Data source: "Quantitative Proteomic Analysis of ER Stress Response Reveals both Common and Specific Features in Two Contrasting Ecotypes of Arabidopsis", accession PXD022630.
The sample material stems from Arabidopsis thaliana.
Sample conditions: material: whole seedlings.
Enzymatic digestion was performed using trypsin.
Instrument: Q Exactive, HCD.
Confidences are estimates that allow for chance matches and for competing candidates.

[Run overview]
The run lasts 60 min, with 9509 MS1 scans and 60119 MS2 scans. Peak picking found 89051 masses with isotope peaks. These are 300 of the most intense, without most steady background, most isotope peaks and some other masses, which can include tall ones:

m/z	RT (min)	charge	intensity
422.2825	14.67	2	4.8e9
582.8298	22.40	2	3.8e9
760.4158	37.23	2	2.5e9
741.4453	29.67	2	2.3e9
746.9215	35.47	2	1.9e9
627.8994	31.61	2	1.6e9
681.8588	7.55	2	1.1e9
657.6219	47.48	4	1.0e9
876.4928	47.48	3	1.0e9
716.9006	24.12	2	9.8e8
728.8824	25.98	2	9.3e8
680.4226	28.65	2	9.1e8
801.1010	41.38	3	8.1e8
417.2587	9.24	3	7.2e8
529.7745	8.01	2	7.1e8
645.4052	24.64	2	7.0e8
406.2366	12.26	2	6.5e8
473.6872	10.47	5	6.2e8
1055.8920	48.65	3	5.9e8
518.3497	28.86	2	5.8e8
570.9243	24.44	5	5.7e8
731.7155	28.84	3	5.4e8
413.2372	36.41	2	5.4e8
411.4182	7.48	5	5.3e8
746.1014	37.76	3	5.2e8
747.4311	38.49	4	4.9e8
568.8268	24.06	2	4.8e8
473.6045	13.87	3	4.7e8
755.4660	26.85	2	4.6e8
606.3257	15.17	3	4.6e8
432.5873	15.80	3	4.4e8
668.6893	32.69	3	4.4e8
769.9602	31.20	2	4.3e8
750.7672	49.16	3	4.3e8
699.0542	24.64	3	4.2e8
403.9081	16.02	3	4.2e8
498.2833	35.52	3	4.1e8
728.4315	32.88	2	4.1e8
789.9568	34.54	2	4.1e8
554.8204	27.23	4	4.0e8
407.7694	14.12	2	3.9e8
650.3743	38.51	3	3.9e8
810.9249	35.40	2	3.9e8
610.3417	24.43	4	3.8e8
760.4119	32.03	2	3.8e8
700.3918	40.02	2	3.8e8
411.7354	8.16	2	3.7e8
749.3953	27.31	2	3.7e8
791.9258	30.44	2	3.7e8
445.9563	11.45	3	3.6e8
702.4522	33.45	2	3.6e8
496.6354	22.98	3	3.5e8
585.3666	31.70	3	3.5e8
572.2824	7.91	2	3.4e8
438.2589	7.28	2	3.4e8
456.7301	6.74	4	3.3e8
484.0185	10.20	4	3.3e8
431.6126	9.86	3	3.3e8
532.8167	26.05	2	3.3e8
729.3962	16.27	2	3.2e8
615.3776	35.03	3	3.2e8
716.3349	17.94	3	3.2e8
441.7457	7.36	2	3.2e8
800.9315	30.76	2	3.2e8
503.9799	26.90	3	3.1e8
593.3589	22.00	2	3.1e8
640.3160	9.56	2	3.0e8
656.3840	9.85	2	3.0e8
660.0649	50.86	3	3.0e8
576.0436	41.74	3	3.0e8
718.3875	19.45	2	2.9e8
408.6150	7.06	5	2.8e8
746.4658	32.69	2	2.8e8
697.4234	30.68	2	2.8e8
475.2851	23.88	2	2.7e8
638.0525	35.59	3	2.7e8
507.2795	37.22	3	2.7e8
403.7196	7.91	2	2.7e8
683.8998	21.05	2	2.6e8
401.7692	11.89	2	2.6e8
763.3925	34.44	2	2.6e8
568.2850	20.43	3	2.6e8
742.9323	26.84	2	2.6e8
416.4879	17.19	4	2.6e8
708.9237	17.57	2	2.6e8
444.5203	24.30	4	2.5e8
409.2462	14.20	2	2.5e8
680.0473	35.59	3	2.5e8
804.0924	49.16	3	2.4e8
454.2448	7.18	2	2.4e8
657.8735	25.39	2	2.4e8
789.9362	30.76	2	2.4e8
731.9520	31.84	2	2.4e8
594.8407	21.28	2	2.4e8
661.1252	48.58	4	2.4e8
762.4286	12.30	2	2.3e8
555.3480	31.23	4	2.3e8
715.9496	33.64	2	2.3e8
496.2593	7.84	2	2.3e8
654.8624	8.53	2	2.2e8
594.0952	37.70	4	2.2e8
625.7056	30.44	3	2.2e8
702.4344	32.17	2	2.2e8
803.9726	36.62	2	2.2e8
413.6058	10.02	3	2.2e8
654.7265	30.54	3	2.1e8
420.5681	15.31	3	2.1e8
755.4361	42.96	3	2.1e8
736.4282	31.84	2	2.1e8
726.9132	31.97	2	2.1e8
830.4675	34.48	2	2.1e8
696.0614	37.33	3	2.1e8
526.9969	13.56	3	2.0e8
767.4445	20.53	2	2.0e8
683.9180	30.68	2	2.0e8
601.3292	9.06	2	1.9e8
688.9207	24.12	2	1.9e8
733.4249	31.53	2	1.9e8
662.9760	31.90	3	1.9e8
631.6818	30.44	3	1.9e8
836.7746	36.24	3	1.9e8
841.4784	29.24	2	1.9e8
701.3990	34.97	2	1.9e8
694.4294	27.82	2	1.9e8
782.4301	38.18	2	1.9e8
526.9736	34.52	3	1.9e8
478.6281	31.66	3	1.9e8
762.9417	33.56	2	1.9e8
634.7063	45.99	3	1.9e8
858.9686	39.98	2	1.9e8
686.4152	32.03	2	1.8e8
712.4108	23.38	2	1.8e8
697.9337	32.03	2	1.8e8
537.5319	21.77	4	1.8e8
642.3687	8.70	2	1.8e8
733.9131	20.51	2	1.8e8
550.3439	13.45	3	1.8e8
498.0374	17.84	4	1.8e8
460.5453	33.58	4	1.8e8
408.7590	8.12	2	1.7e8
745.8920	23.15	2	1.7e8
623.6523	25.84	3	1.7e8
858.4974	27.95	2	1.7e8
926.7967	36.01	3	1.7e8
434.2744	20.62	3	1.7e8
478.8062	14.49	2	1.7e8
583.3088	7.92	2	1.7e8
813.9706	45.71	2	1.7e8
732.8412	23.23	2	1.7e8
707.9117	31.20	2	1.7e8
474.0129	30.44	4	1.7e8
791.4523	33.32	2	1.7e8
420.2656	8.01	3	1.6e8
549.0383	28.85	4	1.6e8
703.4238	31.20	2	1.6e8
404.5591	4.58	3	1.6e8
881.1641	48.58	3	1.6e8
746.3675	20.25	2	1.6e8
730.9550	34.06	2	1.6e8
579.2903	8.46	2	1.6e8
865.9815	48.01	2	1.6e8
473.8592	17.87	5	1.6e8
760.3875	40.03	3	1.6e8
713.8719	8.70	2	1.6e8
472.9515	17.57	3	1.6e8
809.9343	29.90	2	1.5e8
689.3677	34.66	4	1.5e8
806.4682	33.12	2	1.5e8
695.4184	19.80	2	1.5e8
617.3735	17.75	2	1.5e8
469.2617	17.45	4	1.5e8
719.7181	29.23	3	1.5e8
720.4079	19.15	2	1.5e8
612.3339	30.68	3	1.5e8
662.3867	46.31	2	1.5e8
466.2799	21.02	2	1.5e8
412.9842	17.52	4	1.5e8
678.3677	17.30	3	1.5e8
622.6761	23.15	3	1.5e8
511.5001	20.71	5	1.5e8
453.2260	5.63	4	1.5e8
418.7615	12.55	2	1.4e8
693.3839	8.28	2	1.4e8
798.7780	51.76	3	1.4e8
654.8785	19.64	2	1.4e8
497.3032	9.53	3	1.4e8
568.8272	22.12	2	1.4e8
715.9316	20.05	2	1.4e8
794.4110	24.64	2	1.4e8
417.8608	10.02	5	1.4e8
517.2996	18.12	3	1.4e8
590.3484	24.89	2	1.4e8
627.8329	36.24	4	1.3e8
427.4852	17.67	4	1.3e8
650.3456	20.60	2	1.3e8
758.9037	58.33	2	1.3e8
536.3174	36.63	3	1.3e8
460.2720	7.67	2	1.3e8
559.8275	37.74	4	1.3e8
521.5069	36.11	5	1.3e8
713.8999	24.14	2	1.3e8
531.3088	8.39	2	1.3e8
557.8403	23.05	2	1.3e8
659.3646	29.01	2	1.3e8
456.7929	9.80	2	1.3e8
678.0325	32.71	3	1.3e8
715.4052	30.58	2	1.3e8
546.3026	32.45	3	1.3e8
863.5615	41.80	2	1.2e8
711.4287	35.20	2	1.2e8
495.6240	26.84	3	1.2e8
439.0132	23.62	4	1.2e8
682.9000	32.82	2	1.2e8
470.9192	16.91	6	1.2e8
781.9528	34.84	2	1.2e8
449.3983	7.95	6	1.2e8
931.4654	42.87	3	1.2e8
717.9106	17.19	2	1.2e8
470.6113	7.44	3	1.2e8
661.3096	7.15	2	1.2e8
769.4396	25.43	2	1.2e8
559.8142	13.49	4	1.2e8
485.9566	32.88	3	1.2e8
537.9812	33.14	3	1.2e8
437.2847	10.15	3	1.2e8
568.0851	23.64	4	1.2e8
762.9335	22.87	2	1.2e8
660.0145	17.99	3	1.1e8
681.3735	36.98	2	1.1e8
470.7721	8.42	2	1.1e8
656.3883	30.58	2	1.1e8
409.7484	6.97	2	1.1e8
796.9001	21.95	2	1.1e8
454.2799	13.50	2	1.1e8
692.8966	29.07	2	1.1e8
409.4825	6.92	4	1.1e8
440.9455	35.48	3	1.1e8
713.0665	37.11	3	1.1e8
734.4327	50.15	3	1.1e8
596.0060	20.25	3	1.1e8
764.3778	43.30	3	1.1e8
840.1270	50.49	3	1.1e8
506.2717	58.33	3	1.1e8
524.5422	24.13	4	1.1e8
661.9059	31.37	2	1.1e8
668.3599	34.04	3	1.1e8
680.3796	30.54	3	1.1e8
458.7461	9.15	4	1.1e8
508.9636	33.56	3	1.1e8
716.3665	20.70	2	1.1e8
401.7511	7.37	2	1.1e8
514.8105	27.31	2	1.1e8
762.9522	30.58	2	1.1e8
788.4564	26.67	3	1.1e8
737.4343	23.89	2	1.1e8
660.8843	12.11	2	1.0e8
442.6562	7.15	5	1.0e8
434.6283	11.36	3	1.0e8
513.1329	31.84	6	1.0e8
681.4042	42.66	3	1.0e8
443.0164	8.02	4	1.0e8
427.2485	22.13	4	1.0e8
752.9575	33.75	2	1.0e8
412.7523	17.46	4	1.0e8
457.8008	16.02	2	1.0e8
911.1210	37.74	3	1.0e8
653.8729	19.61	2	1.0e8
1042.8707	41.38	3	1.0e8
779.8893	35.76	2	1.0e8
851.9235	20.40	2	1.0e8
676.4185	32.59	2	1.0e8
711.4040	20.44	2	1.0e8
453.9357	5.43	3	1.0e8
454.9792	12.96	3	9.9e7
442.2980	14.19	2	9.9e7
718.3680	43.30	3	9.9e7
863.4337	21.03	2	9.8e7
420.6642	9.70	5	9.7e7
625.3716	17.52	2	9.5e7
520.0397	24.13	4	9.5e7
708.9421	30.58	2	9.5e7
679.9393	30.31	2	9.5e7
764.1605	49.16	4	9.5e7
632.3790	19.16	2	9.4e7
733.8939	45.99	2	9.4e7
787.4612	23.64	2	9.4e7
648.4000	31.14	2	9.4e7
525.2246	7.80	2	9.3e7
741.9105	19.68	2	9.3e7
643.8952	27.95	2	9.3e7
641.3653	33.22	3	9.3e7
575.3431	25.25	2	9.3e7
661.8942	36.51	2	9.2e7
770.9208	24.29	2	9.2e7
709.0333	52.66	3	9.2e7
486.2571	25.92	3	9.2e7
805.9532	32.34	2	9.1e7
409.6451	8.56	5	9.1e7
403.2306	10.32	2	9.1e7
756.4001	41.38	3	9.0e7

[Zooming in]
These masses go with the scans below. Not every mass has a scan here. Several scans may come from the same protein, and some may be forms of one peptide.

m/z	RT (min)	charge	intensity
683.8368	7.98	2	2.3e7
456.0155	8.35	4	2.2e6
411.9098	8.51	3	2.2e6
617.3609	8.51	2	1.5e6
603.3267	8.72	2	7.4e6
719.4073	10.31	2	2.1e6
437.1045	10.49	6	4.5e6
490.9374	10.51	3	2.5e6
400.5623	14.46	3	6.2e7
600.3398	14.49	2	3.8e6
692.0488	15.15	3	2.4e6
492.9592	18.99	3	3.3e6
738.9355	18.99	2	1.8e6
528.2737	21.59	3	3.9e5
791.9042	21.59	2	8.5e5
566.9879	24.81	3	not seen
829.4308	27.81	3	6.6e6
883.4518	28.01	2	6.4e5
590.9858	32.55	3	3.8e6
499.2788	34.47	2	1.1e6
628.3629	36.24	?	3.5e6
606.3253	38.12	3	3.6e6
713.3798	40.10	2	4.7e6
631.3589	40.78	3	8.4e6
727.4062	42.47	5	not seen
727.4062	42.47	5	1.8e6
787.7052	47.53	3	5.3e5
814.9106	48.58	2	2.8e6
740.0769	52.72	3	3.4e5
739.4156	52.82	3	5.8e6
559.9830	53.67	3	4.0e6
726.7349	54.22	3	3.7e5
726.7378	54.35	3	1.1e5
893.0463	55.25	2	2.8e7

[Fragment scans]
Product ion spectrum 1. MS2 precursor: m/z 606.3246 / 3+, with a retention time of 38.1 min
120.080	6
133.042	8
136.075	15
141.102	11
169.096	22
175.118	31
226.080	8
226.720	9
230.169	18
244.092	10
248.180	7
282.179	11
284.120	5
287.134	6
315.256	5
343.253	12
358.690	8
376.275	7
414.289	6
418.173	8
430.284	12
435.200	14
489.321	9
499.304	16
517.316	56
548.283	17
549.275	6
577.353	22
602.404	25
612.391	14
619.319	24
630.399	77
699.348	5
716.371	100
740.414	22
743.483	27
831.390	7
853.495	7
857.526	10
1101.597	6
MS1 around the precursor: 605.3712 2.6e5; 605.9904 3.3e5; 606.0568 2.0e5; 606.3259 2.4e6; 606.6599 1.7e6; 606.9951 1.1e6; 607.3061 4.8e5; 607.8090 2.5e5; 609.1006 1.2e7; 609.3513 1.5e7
Peptide: (+229.16)-LSSLLNEDPAIMER - 99%
Labelled peaks: 716.371: y6 | 630.399: b4 | 517.316: b3 | 175.118: y1 | 743.483: b5 | 602.404: a4 | 619.319: y5 | 169.096: internal PA | 230.169: tag ion | 548.283: y4 | 499.304: b3-H2O | 435.200: y3 | 612.391: b4-H2O | 343.253: b1 | 430.284: b2 | 141.102: internal PA-CO | 282.179: internal PAI | 857.526: b6 | 244.092: internal NE | 489.321: a3 | 358.690: y6^2 | 418.173: y3-NH3 | 226.080: internal NE-H2O | 287.134: y2-NH3 | 1101.597: b8 | 315.256: a1 | 699.348: y6-NH3 | 284.120: internal DPA

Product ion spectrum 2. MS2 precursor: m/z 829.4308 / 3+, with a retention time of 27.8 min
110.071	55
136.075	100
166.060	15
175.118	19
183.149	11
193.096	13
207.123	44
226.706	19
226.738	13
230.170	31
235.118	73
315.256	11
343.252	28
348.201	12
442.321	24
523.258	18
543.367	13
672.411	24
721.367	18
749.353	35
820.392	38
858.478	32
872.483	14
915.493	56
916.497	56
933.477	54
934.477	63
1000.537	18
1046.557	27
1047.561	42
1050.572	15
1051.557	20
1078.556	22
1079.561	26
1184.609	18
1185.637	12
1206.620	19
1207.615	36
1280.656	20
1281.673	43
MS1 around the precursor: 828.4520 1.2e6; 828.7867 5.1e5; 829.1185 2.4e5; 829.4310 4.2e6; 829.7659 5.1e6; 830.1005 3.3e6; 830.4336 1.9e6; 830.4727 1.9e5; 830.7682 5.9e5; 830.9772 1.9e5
Peptide: (+229.16)-LVTEADGYQPHLIAPEQGYR - 99%
Labelled peaks: 136.075: imm. Y | 235.118: internal PH | 934.477: y8 iso1 | 916.497: b7 iso1 | 915.493: b7 | 110.071: imm. H | 933.477: y8 | 207.123: internal PH-CO | 820.392: y7 | 749.353: y6 | 858.478: b6 | 230.170: tag ion | 343.252: b1 | 1046.557: y9 | 1079.561: b8 iso1 | 672.411: b4 | 442.321: b2 | 1078.556: b8 | 1280.656: y11 | 175.118: y1 | 1206.620: b9 | 523.258: y4 | 1050.572: a8 | 543.367: b3 | 348.201: internal PHL | 315.256: a1

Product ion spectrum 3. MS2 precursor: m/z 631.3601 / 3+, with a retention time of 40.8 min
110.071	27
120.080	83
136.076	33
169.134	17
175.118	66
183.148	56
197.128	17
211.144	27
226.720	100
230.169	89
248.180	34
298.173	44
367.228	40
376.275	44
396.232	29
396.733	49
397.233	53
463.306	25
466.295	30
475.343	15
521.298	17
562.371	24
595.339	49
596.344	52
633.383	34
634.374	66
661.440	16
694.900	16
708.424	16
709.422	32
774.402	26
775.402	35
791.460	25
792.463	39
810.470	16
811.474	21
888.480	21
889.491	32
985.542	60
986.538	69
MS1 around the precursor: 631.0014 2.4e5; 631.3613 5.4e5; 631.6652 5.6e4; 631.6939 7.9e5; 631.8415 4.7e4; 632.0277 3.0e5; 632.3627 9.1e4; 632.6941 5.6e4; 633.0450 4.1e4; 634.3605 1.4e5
Peptide: (+229.16)-HVELTVPLEELIDR - 90%
Labelled peaks: 230.169: tag ion | 175.118: y1 | 595.339: b3 | 298.173: b3^2 | 367.228: b1 | 466.295: b2 | 396.232: b5-H2O^2 | 110.071: imm. H | 774.402: y6 | 791.460: b5-H2O | 708.424: b4

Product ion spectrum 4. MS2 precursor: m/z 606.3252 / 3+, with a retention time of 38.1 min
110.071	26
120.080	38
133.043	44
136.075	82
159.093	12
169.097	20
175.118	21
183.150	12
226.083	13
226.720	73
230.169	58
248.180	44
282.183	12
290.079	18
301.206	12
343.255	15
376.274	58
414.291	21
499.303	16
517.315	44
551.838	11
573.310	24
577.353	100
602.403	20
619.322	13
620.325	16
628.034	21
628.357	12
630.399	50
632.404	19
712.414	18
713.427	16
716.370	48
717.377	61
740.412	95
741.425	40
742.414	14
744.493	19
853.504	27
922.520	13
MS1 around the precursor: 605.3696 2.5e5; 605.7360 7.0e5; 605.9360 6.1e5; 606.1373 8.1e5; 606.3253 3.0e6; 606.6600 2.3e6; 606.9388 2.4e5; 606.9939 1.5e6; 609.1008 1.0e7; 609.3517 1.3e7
Same precursor as scan 1 and at about the same time. Shared peaks include that scan's b1, b3, b4, y1, y5 and y6.
Peptide: (+229.16)-LSSLLNEDPAIMER - 90%
Labelled peaks: 230.169: tag ion | 630.399: b4 | 716.370: y6 | 517.315: b3 | 175.118: y1 | 602.403: a4 | 499.303: b3-H2O | 343.255: b1 | 619.322: y5

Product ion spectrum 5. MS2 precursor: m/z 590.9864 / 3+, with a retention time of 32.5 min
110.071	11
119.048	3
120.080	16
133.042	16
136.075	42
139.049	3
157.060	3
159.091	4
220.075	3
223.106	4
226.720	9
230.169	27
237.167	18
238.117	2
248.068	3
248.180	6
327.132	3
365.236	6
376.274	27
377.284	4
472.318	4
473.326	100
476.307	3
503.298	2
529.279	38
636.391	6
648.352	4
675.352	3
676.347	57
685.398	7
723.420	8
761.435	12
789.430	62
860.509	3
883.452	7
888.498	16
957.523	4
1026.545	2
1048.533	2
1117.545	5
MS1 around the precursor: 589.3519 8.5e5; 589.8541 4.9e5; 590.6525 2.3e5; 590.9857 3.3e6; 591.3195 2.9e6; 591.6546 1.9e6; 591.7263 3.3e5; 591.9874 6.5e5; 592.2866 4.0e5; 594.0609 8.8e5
Peptide: (+229.16)-PSDFLVC(+57.02)SYPK(+229.16) - 99%
Labelled peaks: 473.326: y2 | 789.430: b5 | 676.347: b4 | 136.075: imm. Y | 529.279: b3 | 376.274: y1 | 230.169: tag ion | 237.167: y2^2 | 133.042: imm. C(cam) | 888.498: b6 | 120.080: imm. F | 761.435: a5 | 723.420: y4 | 883.452: y5 | 636.391: y3 | 1117.545: b8-H2O | 648.352: a4 | 860.509: a6 | 248.068: internal C(+57.02)S | 220.075: internal C(+57.02)S-CO | 1048.533: b7

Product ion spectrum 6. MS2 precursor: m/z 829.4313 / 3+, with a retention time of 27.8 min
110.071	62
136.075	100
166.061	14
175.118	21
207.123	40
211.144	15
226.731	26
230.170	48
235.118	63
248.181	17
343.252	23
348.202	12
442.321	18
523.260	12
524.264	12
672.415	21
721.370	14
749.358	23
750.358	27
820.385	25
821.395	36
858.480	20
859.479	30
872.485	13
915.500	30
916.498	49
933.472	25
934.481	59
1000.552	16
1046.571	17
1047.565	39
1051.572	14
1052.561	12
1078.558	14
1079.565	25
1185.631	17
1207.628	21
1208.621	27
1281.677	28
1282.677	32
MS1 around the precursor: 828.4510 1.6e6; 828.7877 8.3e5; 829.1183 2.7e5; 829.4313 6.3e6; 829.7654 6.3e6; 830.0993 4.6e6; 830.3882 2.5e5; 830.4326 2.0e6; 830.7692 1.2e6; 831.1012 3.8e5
Same precursor as scan 2 and at about the same time. Shared peaks include scan 2's b7, b8, y1, y4, y6, y7, y8 and y9.
Peptide: (+229.16)-LVTEADGYQPHLIAPEQGYR - 99%
Labelled peaks: 136.075: imm. Y | 110.071: imm. H | 230.170: tag ion | 915.500: b7 | 933.472: y8 | 820.385: y7 | 749.358: y6 | 343.252: b1 | 672.415: b4 | 175.118: y1 | 858.480: b6 | 442.321: b2 | 1046.571: y9 | 1078.558: b8 | 348.202: internal PHL | 523.260: y4

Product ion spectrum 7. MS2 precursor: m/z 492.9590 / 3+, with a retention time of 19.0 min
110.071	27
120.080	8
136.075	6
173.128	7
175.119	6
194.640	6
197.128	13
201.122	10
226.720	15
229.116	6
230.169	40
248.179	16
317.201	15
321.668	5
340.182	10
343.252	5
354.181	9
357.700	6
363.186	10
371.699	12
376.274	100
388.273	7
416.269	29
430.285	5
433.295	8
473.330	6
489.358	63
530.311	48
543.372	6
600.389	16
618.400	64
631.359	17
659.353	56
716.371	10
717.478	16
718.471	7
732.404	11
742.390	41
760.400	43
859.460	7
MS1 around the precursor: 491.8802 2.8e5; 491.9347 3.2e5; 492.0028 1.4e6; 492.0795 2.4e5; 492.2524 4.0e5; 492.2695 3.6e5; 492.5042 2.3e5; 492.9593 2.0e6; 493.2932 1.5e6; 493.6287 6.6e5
Peptide: (+229.16)-SVNETVELK(+229.16) - 99%
Labelled peaks: 376.274: y1 | 618.400: y3 | 489.358: y2 | 659.353: b4 | 530.311: b3 | 760.400: b5 | 742.390: b5-H2O | 230.169: tag ion | 416.269: b2 | 631.359: a4 | 600.389: y3-H2O | 317.201: b1 | 732.404: a5 | 201.122: internal TV | 173.128: internal TV-CO | 859.460: b6 | 388.273: a2 | 229.116: internal VE

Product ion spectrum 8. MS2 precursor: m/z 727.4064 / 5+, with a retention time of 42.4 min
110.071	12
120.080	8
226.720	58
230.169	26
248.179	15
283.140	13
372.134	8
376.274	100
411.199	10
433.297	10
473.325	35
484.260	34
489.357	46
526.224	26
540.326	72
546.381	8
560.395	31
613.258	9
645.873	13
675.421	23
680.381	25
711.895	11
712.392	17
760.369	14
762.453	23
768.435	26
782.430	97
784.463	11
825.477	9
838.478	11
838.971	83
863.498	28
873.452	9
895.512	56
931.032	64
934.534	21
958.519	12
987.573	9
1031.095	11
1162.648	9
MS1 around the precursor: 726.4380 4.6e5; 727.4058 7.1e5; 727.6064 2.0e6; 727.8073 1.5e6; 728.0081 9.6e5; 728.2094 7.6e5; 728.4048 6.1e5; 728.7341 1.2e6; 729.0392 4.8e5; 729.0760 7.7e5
Peptide: (+229.16)-SYIEK(+229.16)PNC(+57.02)IILAISPANQDLATSDAIK(+229.16) - 99%
Labelled peaks: 376.274: y1 | 782.430: b9^2 | 838.971: b10^2 | 540.326: b5^2 | 931.032: b12^2 | 895.512: b11^2 | 489.357: y2 | 560.395: y3 | 863.498: y6 | 526.224: internal PANQD | 230.169: tag ion | 762.453: y5 | 675.421: y4 | 934.534: y7 | 645.873: b7^2 | 283.140: internal PAN | 1031.095: b14^2 | 411.199: internal PANQ | 987.573: b13^2 | 1162.648: y9 | 372.134: internal PNC(+57.02)

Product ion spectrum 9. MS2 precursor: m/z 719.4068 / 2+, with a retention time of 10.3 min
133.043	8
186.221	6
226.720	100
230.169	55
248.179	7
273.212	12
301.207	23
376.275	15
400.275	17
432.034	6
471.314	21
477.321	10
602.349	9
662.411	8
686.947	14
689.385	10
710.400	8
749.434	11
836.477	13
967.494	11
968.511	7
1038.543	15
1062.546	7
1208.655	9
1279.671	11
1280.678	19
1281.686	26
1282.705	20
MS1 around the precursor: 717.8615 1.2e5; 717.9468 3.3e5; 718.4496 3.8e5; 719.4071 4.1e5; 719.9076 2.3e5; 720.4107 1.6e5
Peptide: (+229.16)-AVAMSSGQTK(+229.16) - 99%
Labelled peaks: 230.169: tag ion | 301.207: b1 | 471.314: b3 | 400.275: b2 | 376.275: y1 | 1038.543: y8 | 836.477: y6 | 273.212: a1 | 967.494: y7 | 749.434: y5 | 689.385: b5 | 477.321: y2 | 602.349: b4 | 662.411: y4 | 710.400: precursor-H2O^2 | 968.511: y7 iso1 | 1062.546: b9

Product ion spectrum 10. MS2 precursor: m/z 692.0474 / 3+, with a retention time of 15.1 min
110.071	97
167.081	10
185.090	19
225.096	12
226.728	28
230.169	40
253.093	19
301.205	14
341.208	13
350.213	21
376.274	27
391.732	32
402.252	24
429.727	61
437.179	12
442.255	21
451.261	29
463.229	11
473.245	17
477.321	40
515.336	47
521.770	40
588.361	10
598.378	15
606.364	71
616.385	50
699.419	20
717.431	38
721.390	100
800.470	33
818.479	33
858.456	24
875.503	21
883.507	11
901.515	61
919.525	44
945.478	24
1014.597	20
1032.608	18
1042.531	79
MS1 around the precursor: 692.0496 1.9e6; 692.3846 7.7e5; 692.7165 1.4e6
Peptide: (+229.16)-ATITTTTLPSHDETK(+229.16) - 99%
Labelled peaks: 721.390: y4 | 110.071: imm. H | 1042.531: y7 | 606.364: y3 | 429.727: y5^2 | 901.515: b7-H2O | 616.385: b4 | 515.336: b3 | 919.525: b7 | 230.169: tag ion | 477.321: y2 | 521.770: y7^2 | 717.431: b5 | 800.470: b6-H2O | 818.479: b6 | 376.274: y1 | 945.478: y6 | 402.252: b2 | 1014.597: b8-H2O | 699.419: b5-H2O | 253.093: internal HD | 185.090: internal PS | 1032.608: b8 | 473.245: y6^2 | 598.378: b4-H2O | 301.205: b1 | 437.179: internal PSHD | 225.096: internal SH | 167.081: internal PS-H2O | 588.361: y3-H2O

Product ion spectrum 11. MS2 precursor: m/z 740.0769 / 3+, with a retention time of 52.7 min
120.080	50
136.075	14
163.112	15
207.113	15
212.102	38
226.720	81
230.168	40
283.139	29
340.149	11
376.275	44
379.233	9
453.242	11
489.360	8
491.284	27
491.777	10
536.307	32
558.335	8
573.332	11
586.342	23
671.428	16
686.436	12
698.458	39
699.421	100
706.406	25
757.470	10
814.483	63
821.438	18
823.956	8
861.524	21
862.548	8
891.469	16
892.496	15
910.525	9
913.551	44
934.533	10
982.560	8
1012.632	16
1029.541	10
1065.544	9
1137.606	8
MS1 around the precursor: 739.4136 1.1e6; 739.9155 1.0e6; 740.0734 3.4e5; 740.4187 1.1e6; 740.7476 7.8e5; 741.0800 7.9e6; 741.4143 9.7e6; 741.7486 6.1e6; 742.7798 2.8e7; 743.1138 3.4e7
Peptide: (+229.16)-EGGLIPNAVAMLDGLC(+57.02)K(+229.16) selected as M+2 - 99%
Labelled peaks: 699.421: b5 | 376.275: y1 | 230.168: tag ion | 536.307: y2 | 283.139: internal PNA | 706.406: y4 | 586.342: b4 | 821.438: y5 | 671.428: a5 | 892.496: b7-H2O | 453.242: internal PNAVA | 934.533: y6 | 1065.544: y7 | 910.525: b7

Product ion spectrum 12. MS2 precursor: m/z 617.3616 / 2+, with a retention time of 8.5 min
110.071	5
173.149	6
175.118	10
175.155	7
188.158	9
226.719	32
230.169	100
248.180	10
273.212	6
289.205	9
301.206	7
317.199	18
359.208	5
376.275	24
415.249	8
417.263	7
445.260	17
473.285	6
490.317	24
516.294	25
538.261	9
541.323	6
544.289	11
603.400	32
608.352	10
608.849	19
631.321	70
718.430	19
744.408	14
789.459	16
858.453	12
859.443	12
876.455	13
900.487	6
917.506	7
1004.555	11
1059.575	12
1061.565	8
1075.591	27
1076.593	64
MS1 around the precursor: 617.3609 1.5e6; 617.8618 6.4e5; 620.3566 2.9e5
Peptide: (+229.16)-SQADINK(+229.16) - 99%
Labelled peaks: 230.169: tag ion | 631.321: b4 | 603.400: y3 | 516.294: b3 | 376.275: y1 | 490.317: y2 | 608.849: precursor-NH3^2 | 718.430: y4 | 317.199: b1 | 445.260: b2 | 789.459: y5 | 744.408: b5 | 859.443: b6 iso1 | 858.453: b6 | 608.352: precursor-H2O^2 | 289.205: a1 | 917.506: y6 | 417.263: a2 | 473.285: y2-NH3 | 900.487: y6-NH3

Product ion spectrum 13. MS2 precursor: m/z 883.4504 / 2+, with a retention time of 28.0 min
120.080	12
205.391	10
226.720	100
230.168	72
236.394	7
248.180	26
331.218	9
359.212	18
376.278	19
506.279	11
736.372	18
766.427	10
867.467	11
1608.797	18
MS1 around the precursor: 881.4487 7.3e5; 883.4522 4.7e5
Peptide: (+229.16)-EFTEYTNFEK(+229.16) - 99%
Labelled peaks: 230.168: tag ion | 376.278: y1 | 736.372: b4 | 359.212: b1 | 120.080: imm. F | 506.279: b2 | 867.467: y5 | 766.427: y4 | 331.218: a1

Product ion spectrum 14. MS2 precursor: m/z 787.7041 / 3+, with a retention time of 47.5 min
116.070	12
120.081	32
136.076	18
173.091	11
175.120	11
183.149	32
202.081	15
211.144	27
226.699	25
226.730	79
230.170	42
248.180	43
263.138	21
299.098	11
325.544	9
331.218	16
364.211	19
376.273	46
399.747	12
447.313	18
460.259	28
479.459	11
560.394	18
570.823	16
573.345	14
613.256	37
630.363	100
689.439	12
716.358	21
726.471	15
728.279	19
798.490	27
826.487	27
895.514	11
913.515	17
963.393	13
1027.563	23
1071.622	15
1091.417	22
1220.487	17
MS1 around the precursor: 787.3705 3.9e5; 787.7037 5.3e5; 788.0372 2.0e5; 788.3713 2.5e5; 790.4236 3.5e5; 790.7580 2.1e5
Peptide: (+229.16)-TELGPVSNLEESFDMFC(+57.02)R selected as M+1 - 99%
Labelled peaks: 630.363: b4 | 230.170: tag ion | 613.256: y4 | 120.081: imm. F | 460.259: b2 | 798.490: a6 | 826.487: b6 | 1027.563: b8 | 1091.417: y8 | 728.279: y5 | 1220.487: y9 | 913.515: b7 | 331.218: b1 | 573.345: b3 | 895.514: b7-H2O | 175.120: y1

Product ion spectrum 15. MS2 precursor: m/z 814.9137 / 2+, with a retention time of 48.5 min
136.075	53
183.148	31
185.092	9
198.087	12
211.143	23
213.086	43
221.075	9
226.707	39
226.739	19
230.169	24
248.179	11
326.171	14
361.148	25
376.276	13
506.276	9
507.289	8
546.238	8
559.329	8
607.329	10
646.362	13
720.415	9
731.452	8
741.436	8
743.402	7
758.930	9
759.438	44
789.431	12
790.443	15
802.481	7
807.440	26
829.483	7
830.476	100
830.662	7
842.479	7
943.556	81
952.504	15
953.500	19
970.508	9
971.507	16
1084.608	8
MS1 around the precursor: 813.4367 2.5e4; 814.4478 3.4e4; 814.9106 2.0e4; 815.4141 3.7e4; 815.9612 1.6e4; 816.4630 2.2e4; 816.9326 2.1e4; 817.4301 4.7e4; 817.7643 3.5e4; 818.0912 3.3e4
Peptide: (+42.01)-SPAM(+15.99)TPRSETHK(+229.16) - 70%
Labelled peaks: 830.476: y5 | 230.169: tag ion | 376.276: y1 | 546.238: b5 | 743.402: y4

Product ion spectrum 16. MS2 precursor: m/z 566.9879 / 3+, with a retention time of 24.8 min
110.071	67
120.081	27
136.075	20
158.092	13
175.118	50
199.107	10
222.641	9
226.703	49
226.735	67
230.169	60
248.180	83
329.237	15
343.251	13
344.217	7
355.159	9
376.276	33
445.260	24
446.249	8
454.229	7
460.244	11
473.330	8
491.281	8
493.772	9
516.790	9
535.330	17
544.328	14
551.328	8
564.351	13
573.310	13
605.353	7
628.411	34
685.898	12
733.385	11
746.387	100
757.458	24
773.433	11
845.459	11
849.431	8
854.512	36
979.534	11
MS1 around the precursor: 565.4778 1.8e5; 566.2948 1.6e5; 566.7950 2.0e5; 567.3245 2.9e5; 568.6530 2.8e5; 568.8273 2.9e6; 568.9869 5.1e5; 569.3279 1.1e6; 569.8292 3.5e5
Peptide: (+229.16)-NTVSDVPEGAVIIR - 95%
Labelled peaks: 746.387: b5 | 230.169: tag ion | 175.118: y1 | 854.512: y8 | 628.411: y6 | 757.458: y7 | 445.260: b2 | 544.328: b3 | 158.092: y1-NH3 | 845.459: b6 | 355.159: internal PEGA | 454.229: internal PEGAV | 344.217: b1

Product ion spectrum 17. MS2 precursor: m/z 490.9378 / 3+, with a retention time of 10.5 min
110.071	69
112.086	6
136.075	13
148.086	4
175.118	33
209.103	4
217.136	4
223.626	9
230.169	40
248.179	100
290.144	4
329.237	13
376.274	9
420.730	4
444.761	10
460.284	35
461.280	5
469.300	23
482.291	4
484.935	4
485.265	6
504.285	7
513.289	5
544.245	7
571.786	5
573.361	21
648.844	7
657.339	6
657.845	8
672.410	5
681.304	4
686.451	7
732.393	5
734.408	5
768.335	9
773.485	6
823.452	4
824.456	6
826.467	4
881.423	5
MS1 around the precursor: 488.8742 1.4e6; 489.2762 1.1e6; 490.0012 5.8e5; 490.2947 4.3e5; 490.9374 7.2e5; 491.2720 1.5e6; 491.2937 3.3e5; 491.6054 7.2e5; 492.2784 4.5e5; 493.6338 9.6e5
Peptide: (+229.16)-VMILSHDRDR - 99%
Labelled peaks: 110.071: imm. H | 230.169: tag ion | 460.284: b2 | 175.118: y1 | 573.361: b3 | 329.237: b1 | 768.335: y6-NH3 | 223.626: y3^2 | 686.451: b4 | 648.844: b9^2 | 504.285: b7-H2O^2 | 544.245: y4-NH3 | 485.265: precursor-NH3^3 | 773.485: b5 | 112.086: imm. R-NH3 | 513.289: b7^2 | 571.786: y9^2 | 881.423: y7-NH3 | 461.280: b2 iso1 | 484.935: precursor-H2O^3 | 290.144: y2 | 681.304: y5-NH3

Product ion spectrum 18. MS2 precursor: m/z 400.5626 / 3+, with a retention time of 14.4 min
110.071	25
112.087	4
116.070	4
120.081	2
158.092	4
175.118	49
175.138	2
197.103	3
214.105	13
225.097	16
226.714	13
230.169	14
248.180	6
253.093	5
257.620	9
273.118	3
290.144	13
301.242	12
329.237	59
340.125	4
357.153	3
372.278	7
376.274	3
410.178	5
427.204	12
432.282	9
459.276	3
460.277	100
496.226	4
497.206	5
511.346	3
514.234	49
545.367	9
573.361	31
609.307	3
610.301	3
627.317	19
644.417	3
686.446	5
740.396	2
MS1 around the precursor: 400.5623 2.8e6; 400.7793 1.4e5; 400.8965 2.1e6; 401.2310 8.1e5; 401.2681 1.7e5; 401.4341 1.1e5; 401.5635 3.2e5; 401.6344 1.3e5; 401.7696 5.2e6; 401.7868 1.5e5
Compared with scan 17, this peptide measures about 271.13 Da lighter. Recurring here: that scan's b1, b2, b3, b4, y1 and y2.
Peptide: (+229.16)-VMILSHDR - 99%
Labelled peaks: 460.277: b2 | 329.237: b1 | 514.234: y4 | 175.118: y1 | 573.361: b3 | 110.071: imm. H | 627.317: y5 | 225.097: internal SH | 230.169: tag ion | 214.105: y3^2 | 290.144: y2 | 301.242: a1 | 427.204: y3 | 545.367: a3 | 257.620: y4^2 | 432.282: a2 | 497.206: y4-NH3 | 253.093: internal HD | 410.178: y3-NH3 | 686.446: b4 | 158.092: y1-NH3 | 340.125: internal SHD | 112.087: imm. R-NH3 | 496.226: y4-H2O | 609.307: y5-H2O | 273.118: y2-NH3 | 197.103: internal SH-CO | 740.396: y6

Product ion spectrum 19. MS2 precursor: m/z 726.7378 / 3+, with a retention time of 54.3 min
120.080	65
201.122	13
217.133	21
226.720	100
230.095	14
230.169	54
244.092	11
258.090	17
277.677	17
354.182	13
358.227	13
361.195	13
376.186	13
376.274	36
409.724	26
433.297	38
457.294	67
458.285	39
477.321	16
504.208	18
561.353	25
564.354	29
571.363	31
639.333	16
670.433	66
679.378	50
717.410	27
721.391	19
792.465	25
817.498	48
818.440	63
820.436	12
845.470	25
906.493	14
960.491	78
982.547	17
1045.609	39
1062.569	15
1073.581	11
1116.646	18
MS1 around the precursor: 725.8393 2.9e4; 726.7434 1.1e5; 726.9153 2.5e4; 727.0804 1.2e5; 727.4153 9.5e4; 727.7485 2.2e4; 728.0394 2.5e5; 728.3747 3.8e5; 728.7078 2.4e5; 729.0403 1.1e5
Peptide: (+229.16)-LDLVFLDAPFPC(+57.02)QGK(+229.16) - 99%
Labelled peaks: 670.433: b4 | 120.080: imm. F | 818.440: y5 | 230.169: tag ion | 817.498: b5 | 1045.609: b7 | 458.285: b2 | 433.297: y2 | 376.274: y1 | 571.363: b3 | 409.724: y5^2 | 561.353: y3 | 721.391: y4 | 1116.646: b8 | 258.090: internal PC(+57.02) | 1062.569: y7 | 230.095: internal PC(+57.02)-CO | 361.195: y4^2 | 376.186: internal FLD
Apparently also in the isolation window: (+229.16)-QVPYQDILSILDSTK(+229.16)/3 at m/z 726.75, with 457.294: b2 | 477.321: y2 | 564.354: y3 | 679.378: y4 | 717.410: b4 | 792.465: y5 | 845.470: b5 | 960.491: b6 | 1073.581: b7

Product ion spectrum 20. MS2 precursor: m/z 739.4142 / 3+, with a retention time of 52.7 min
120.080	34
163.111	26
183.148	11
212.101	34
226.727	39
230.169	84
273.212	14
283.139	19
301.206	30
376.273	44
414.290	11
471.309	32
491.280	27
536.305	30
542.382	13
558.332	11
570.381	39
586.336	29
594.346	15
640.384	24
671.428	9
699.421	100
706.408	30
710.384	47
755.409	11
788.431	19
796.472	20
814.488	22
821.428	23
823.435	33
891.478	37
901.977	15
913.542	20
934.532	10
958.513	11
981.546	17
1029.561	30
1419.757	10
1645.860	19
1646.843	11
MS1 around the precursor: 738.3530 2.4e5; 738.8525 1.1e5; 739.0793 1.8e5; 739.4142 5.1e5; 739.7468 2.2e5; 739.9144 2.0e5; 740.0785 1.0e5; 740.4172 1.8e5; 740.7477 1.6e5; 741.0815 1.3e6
Peptide: (+229.16)-EGGLIPNAVAMLDGLC(+57.02)K(+229.16) - 90%
Labelled peaks: 699.421: b5 | 230.169: tag ion | 376.273: y1 | 536.305: y2 | 706.408: y4 | 586.336: b4 | 821.428: y5 | 796.472: b6 | 283.139: internal PNA | 981.546: b8 | 671.428: a5

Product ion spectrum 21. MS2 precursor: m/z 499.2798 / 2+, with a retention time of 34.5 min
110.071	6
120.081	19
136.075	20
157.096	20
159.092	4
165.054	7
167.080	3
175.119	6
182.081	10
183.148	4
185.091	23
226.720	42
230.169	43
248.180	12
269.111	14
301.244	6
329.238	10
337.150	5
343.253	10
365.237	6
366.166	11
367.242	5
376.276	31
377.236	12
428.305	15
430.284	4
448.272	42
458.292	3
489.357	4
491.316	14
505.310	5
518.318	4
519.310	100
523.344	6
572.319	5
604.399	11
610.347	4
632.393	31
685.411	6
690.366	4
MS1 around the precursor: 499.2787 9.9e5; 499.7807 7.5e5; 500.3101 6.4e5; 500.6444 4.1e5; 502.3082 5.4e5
Peptide: (+229.16)-FAAIPSY - 99%
Labelled peaks: 519.310: b3 | 230.169: tag ion | 448.272: b2 | 632.393: b4 | 185.091: internal PS | 157.096: internal PS-CO | 136.075: imm. Y | 120.081: imm. F | 491.316: a3 | 269.111: y2 | 377.236: b1 | 366.166: y3 | 604.399: a4 | 182.081: y1 | 167.080: internal PS-H2O

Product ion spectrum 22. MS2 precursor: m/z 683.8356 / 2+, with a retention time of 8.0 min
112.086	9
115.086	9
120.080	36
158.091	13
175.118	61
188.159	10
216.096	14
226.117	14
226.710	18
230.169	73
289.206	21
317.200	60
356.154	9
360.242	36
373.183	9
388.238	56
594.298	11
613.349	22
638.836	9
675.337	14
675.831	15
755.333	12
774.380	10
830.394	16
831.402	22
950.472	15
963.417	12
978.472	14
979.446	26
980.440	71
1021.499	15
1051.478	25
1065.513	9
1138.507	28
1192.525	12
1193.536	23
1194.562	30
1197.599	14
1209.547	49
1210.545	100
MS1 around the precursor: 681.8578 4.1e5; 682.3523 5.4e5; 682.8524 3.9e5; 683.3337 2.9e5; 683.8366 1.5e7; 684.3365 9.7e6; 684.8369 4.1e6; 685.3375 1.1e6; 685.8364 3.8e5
Peptide: (+229.16)-SAPQC(+57.02)GFSQR - 99%
Labelled peaks: 230.169: tag ion | 175.118: y1 | 317.200: b1 | 388.238: b2 | 360.242: a2 | 120.080: imm. F | 979.446: y8 | 613.349: b4 | 289.206: a1 | 830.394: b6 | 158.091: y1-NH3 | 594.298: y5 | 373.183: y3-NH3 | 112.086: imm. R-NH3

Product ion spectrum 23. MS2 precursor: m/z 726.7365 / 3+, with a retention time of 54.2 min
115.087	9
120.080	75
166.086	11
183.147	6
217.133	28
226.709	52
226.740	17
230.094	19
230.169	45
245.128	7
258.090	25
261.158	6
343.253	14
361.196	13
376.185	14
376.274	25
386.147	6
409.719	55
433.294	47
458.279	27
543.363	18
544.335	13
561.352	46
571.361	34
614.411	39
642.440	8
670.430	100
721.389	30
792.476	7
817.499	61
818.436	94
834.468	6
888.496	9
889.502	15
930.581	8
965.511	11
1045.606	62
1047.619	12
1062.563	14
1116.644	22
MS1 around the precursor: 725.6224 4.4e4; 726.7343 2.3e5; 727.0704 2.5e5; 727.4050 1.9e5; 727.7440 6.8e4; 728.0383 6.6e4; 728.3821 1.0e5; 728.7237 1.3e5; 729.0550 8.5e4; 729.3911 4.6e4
Same precursor as scan 19 and at about the same time. Recurring here: that scan's y1, y2, y3, y4, y4^2, y5, y5^2 and y7.
Peptide: (+229.16)-LDLVFLDAPFPC(+57.02)QGK(+229.16) - 99%
Labelled peaks: 670.430: b4 | 818.436: y5 | 120.080: imm. F | 1045.606: b7 | 817.499: b5 | 409.719: y5^2 | 433.294: y2 | 561.352: y3 | 230.169: tag ion | 571.361: b3 | 721.389: y4 | 217.133: internal PF-CO | 458.279: b2 | 258.090: internal PC(+57.02) | 376.274: y1 | 1116.644: b8 | 230.094: internal PC(+57.02)-CO | 543.363: a3 | 376.185: internal FLD | 343.253: b1 | 1062.563: y7 | 361.196: y4^2 | 544.335: y3-NH3 | 965.511: y6 | 642.440: a4 | 930.581: b6 | 245.128: internal PF | 261.158: internal FL | 386.147: internal PC(+57.02)Q

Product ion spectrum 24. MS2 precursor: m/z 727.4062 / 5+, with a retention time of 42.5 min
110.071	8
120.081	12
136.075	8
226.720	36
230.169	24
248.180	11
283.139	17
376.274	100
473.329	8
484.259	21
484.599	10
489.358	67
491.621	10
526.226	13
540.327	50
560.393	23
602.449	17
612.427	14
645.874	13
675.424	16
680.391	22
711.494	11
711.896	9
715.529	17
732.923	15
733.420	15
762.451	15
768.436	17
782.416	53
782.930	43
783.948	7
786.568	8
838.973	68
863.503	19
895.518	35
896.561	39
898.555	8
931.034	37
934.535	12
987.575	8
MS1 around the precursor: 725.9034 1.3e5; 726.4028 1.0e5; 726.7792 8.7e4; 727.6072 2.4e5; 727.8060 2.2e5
The same precursor as scan 8 and at about the same time. The peaks in common include scan 8's b13^2, y1, y2, y3, y4, y5, y6 and y7.
Peptide: (+229.16)-SYIEK(+229.16)PNC(+57.02)IILAISPANQDLATSDAIK(+229.16) - 99%
Labelled peaks: 376.274: y1 | 838.973: b10^2 | 489.358: y2 | 540.327: b5^2 | 931.034: b12^2 | 895.518: b11^2 | 230.169: tag ion | 560.393: y3 | 863.503: y6 | 283.139: internal PAN | 675.424: y4 | 762.451: y5 | 645.874: b7^2 | 526.226: internal PANQD | 934.535: y7 | 987.575: b13^2 | 136.075: imm. Y

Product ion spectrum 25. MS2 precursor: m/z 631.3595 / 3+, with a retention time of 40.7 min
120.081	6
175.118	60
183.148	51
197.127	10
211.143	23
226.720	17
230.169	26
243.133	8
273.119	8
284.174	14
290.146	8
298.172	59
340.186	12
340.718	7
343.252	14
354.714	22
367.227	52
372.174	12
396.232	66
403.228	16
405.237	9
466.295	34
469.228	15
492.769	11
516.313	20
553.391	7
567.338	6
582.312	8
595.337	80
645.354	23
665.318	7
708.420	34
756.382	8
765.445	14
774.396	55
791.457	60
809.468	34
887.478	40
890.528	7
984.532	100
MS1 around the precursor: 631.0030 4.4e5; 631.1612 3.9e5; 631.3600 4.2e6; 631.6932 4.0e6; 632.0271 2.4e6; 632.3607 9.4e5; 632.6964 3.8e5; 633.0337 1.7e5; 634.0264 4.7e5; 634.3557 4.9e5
Same precursor as scan 3 and at about the same time. Recurring here: that scan's b1, b2, b3, b3^2, b4, y1 and y6.
Peptide: (+229.16)-HVELTVPLEELIDR - 99%
Labelled peaks: 984.532: y8 | 595.337: b3 | 396.232: b5-H2O^2 | 175.118: y1 | 791.457: b5-H2O | 298.172: b3^2 | 774.396: y6 | 367.227: b1 | 183.148: internal PL-CO | 887.478: y7 | 466.295: b2 | 809.468: b5 | 708.420: b4 | 230.169: tag ion | 211.143: internal PL | 645.354: y5 | 354.714: b4^2 | 516.313: y4 | 403.228: y3 | 469.228: internal PLEE | 340.186: internal PLE | 372.174: internal LEE | 492.769: y8^2 | 197.127: internal VP | 405.237: b5^2 | 582.312: internal PLEEL | 243.133: internal EL | 756.382: y6-H2O | 290.146: y2 | 273.119: y2-NH3 | 890.528: b6-H2O | 567.338: a3

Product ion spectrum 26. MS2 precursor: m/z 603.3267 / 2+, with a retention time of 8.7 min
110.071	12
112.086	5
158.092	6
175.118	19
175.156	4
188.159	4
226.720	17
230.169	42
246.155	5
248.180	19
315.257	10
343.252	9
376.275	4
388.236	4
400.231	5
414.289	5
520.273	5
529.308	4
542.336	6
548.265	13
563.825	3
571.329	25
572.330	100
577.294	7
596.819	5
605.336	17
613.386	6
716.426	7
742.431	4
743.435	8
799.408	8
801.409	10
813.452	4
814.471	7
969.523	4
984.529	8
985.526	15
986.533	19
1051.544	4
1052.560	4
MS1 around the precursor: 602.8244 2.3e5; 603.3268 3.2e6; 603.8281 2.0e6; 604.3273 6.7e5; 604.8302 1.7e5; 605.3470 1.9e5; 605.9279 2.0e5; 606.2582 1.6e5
Peptide: (+229.16)-IAQAEAM(+15.99)AR - 99%
Labelled peaks: 230.169: tag ion | 571.329: precursor-CH4SO^2 | 175.118: y1 | 315.257: a1 | 343.252: b1 | 799.408: y8-CH4SO | 613.386: b4 | 158.092: y1-NH3 | 400.231: y4-CH4SO | 414.289: b2 | 246.155: y2 | 112.086: imm. R-NH3 | 742.431: b5 | 813.452: b6

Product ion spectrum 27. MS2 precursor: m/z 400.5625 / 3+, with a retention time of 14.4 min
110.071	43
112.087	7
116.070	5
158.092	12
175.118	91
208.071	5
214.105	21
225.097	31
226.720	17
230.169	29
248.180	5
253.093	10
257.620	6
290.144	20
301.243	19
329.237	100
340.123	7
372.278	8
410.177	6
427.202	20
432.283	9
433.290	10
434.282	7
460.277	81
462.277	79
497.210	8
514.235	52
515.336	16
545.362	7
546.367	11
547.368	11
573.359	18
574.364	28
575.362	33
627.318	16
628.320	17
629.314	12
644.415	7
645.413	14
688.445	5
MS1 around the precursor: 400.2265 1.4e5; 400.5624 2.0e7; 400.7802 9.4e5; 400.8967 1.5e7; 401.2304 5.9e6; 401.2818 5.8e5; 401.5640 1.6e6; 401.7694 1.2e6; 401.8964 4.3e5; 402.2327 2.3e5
Same precursor as scan 18 and at about the same time. The peaks in common include scan 18's b3, y1, y2, y3, y3^2, y4, y4^2 and y5.
Peptide: (+229.16)-VMILSHDR - 99%
Labelled peaks: 329.237: b1 | 175.118: y1 | 460.277: b2 | 514.235: y4 | 110.071: imm. H | 225.097: internal SH | 230.169: tag ion | 214.105: y3^2 | 427.202: y3 | 290.144: y2 | 301.243: a1 | 573.359: b3 | 627.318: y5 | 158.092: y1-NH3 | 253.093: internal HD | 432.283: a2 | 497.210: y4-NH3 | 112.087: imm. R-NH3 | 545.362: a3 | 340.123: internal SHD | 257.620: y4^2 | 410.177: y3-NH3

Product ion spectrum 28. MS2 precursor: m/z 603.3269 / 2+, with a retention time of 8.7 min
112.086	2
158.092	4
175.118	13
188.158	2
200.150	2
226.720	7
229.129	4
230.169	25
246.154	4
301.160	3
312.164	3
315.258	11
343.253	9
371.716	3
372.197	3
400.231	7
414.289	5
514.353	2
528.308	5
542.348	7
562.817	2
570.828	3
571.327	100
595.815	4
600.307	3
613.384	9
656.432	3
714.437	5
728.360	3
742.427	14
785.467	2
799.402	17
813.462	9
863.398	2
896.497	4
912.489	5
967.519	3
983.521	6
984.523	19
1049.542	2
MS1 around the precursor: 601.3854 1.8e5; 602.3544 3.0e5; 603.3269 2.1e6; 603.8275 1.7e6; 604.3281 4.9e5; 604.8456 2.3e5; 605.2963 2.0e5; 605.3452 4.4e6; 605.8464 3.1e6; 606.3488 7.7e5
Same precursor as scan 26 and at about the same time. The peaks in common include that scan's b1, b2, b4, b5, b6, y1 and y2.
Peptide: (+229.16)-IAQAEAM(+15.99)AR - 99%
Labelled peaks: 571.327: precursor-CH4SO^2 | 230.169: tag ion | 799.402: y8-CH4SO | 742.427: b5 | 175.118: y1 | 315.258: a1 | 343.253: b1 | 813.462: b6 | 613.384: b4 | 542.348: b3 | 400.231: y4-CH4SO | 414.289: b2 | 714.437: a5 | 246.154: y2 | 158.092: y1-NH3 | 896.497: b7-CH4SO | 229.129: y2-NH3 | 600.307: y6-CH4SO | 728.360: y7-CH4SO | 863.398: y8 | 785.467: a6 | 112.086: imm. R-NH3 | 514.353: a3

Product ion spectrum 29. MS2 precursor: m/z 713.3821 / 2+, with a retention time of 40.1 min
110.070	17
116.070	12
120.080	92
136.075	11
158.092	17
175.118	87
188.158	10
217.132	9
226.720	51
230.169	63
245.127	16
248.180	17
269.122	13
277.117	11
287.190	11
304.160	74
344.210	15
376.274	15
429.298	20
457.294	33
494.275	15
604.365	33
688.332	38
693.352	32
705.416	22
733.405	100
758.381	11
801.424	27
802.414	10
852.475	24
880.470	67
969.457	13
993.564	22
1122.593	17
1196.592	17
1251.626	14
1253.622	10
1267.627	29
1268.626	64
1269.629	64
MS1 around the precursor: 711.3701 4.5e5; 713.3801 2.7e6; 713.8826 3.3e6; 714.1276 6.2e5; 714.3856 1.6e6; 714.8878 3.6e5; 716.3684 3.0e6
Peptide: (+229.16)-GGLFEFIEER - 99%
Labelled peaks: 733.405: b5 | 120.080: imm. F | 175.118: y1 | 304.160: y2 | 880.470: b6 | 230.169: tag ion | 457.294: b3 | 604.365: b4 | 693.352: y5 | 852.475: a6 | 993.564: b7 | 705.416: a5 | 429.298: a3 | 158.092: y1-NH3 | 1122.593: b8 | 344.210: b2 | 1251.626: b9 | 969.457: y7 | 277.117: internal FE | 287.190: b1

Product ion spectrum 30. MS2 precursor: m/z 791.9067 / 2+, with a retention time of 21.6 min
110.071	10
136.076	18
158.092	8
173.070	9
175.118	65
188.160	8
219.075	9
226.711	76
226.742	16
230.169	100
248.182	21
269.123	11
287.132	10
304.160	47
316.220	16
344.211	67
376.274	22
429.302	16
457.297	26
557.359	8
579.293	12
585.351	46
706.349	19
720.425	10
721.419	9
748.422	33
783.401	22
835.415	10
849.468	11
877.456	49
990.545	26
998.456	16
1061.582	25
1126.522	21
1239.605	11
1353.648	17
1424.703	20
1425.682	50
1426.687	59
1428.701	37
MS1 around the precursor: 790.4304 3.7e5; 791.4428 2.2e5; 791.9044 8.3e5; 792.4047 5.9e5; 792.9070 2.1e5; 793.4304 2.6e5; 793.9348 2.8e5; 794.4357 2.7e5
Peptide: (+229.16)-NIQYELAW(+31.99)ER - 90%
Labelled peaks: 230.169: tag ion | 344.211: b1 | 175.118: y1 | 877.456: b5 | 304.160: y2 | 585.351: b3 | 748.422: b4 | 457.297: b2 | 990.545: b6 | 1061.582: b7 | 783.401: precursor-NH3^2 | 1126.522: y8 | 706.349: y5 | 136.076: imm. Y | 998.456: y7 | 429.302: a2 | 316.220: a1 | 1239.605: y9 | 849.468: a5 | 720.425: a4 | 287.132: y2-NH3 | 835.415: y6 | 721.419: a4 iso1 | 158.092: y1-NH3 | 557.359: a3

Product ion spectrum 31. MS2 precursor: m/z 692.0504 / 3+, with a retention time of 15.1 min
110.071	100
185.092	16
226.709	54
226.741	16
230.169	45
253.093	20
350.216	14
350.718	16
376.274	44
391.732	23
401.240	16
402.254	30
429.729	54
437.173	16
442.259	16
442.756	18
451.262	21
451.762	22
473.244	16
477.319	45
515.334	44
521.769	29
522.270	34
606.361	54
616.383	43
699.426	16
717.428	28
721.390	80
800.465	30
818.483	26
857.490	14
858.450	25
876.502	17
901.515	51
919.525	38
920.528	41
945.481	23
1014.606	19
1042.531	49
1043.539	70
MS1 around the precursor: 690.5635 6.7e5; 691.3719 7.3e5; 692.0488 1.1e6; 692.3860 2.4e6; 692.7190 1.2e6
Same precursor as scan 10 and at about the same time. Recurring here: scan 10's y2, y3, y4, y5^2, y6, y6^2, y7 and y7^2.
Peptide: (+229.16)-ATITTTTLPSHDETK(+229.16) - 99%
Labelled peaks: 110.071: imm. H | 721.390: y4 | 429.729: y5^2 | 606.361: y3 | 901.515: b7-H2O | 1042.531: y7 | 230.169: tag ion | 477.319: y2 | 515.334: b3 | 376.274: y1 | 616.383: b4 | 920.528: b7 iso1 | 919.525: b7 | 522.270: y7^2 iso1 | 800.465: b6-H2O | 402.254: b2 | 521.769: y7^2 | 717.428: b5 | 818.483: b6 | 858.450: y5 | 945.481: y6 | 253.093: internal HD | 1014.606: b8-H2O | 699.426: b5-H2O | 437.173: internal PSHD | 473.244: y6^2 | 185.092: internal PS

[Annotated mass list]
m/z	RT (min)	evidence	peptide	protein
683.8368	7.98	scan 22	(+229.16)-SAPQC(+57.02)GFSQR	GRXS16
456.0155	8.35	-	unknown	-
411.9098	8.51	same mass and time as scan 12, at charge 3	(+229.16)-SQADINK(+229.16)	DRP1A (or a close relative)
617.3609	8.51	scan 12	(+229.16)-SQADINK(+229.16)	DRP1A (or a close relative)
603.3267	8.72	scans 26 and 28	(+229.16)-IAQAEAM(+15.99)AR	RPS1
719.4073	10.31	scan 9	(+229.16)-AVAMSSGQTK(+229.16)	RPS1
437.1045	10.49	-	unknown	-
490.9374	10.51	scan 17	(+229.16)-VMILSHDRDR	RPS1
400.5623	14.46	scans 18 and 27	(+229.16)-VMILSHDR	RPS1
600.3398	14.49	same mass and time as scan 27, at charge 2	(+229.16)-VMILSHDR	RPS1
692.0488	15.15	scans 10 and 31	(+229.16)-ATITTTTLPSHDETK(+229.16)	SOT18
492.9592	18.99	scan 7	(+229.16)-SVNETVELK(+229.16)	DRP1A
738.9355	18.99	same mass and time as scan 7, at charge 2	(+229.16)-SVNETVELK(+229.16)	DRP1A
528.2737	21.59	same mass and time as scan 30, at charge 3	(+229.16)-NIQYELAW(+31.99)ER	RPS1
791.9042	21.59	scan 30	(+229.16)-NIQYELAW(+31.99)ER	RPS1
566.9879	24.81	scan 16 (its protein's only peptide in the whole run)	(+229.16)-NTVSDVPEGAVIIR	TOD1/MUCI70 glycosyltransferase-like domain-containing protein (A0A5S9Y057) (rests on one peptide)
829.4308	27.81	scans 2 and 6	(+229.16)-LVTEADGYQPHLIAPEQGYR	DRP1A
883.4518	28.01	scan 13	(+229.16)-EFTEYTNFEK(+229.16)	Dihydrofolate reductase (A0A1P8B8P6)
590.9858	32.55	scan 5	(+229.16)-PSDFLVC(+57.02)SYPK(+229.16)	SOT18
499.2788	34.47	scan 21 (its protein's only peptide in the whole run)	(+229.16)-FAAIPSY	hypothetical protein (A0A384KZ78) (rests on one peptide)
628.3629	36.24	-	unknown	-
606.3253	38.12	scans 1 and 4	(+229.16)-LSSLLNEDPAIMER	DRP1A
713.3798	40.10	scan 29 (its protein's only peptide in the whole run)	(+229.16)-GGLFEFIEER	PFK4 (rests on one peptide)
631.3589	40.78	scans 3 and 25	(+229.16)-HVELTVPLEELIDR	GRXS16
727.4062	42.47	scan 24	(+229.16)-SYIEK(+229.16)PNC(+57.02)IILAISPANQDLATSDAIK(+229.16)	DRP1A
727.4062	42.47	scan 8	(+229.16)-SYIEK(+229.16)PNC(+57.02)IILAISPANQDLATSDAIK(+229.16)	DRP1A
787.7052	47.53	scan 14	(+229.16)-TELGPVSNLEESFDMFC(+57.02)R selected as M+1	SOT18
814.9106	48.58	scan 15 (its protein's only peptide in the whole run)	(+42.01)-SPAM(+15.99)TPRSETHK(+229.16) (uncertain)	hypothetical protein (A0A7G2DSU8), if the peptide is right (rests on one peptide)
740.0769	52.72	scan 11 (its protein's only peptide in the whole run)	(+229.16)-EGGLIPNAVAMLDGLC(+57.02)K(+229.16) selected as M+2	At4g38150 (rests on one peptide)
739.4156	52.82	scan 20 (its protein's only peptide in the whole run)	(+229.16)-EGGLIPNAVAMLDGLC(+57.02)K(+229.16)	At4g38150 (rests on one peptide)
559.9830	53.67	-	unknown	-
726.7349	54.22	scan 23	(+229.16)-LDLVFLDAPFPC(+57.02)QGK(+229.16)	Dihydrofolate reductase (A0A1P8B8P6)
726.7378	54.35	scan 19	(+229.16)-LDLVFLDAPFPC(+57.02)QGK(+229.16)	Dihydrofolate reductase (A0A1P8B8P6)
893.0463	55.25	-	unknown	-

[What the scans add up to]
- Scans 1, 2, 4, 6, 7, 8, 12 and 24: 5 peptides of Phragmoplastin DRP1A (DRP1A, P42697). These scans cover residues 168-194, 244-250, 389-408, 440-448 and 572-585 of its 610 residues. 1 of the peptides could also come from a close relative.
- Scans 3, 22 and 25: 2 peptides of Bifunctional monothiol glutaredoxin-S16, chloroplastic (GRXS16, Q8H7F6). These scans cover residues 186-199 and 215-224 of its 293 residues.
- Scans 5, 10, 14 and 31: 3 peptides of Cytosolic sulfotransferase 18 (SOT18, Q9C9C9). These scans cover residues 10-24, 83-93 and 195-212 of its 350 residues.
- Scans 9, 17, 18, 26, 27, 28 and 30: 5 peptides of Small ribosomal subunit protein bS1c (RPS1, Q93VC7). These scans cover residues 45-54, 170-179, 315-324 and 363-371 of its 416 residues.
- Scans 13, 19 and 23: 2 peptides of Dihydrofolate reductase (At4g24380, A0A1P8B8P6). These scans cover residues 42-56 and 76-85 of its 261 residues.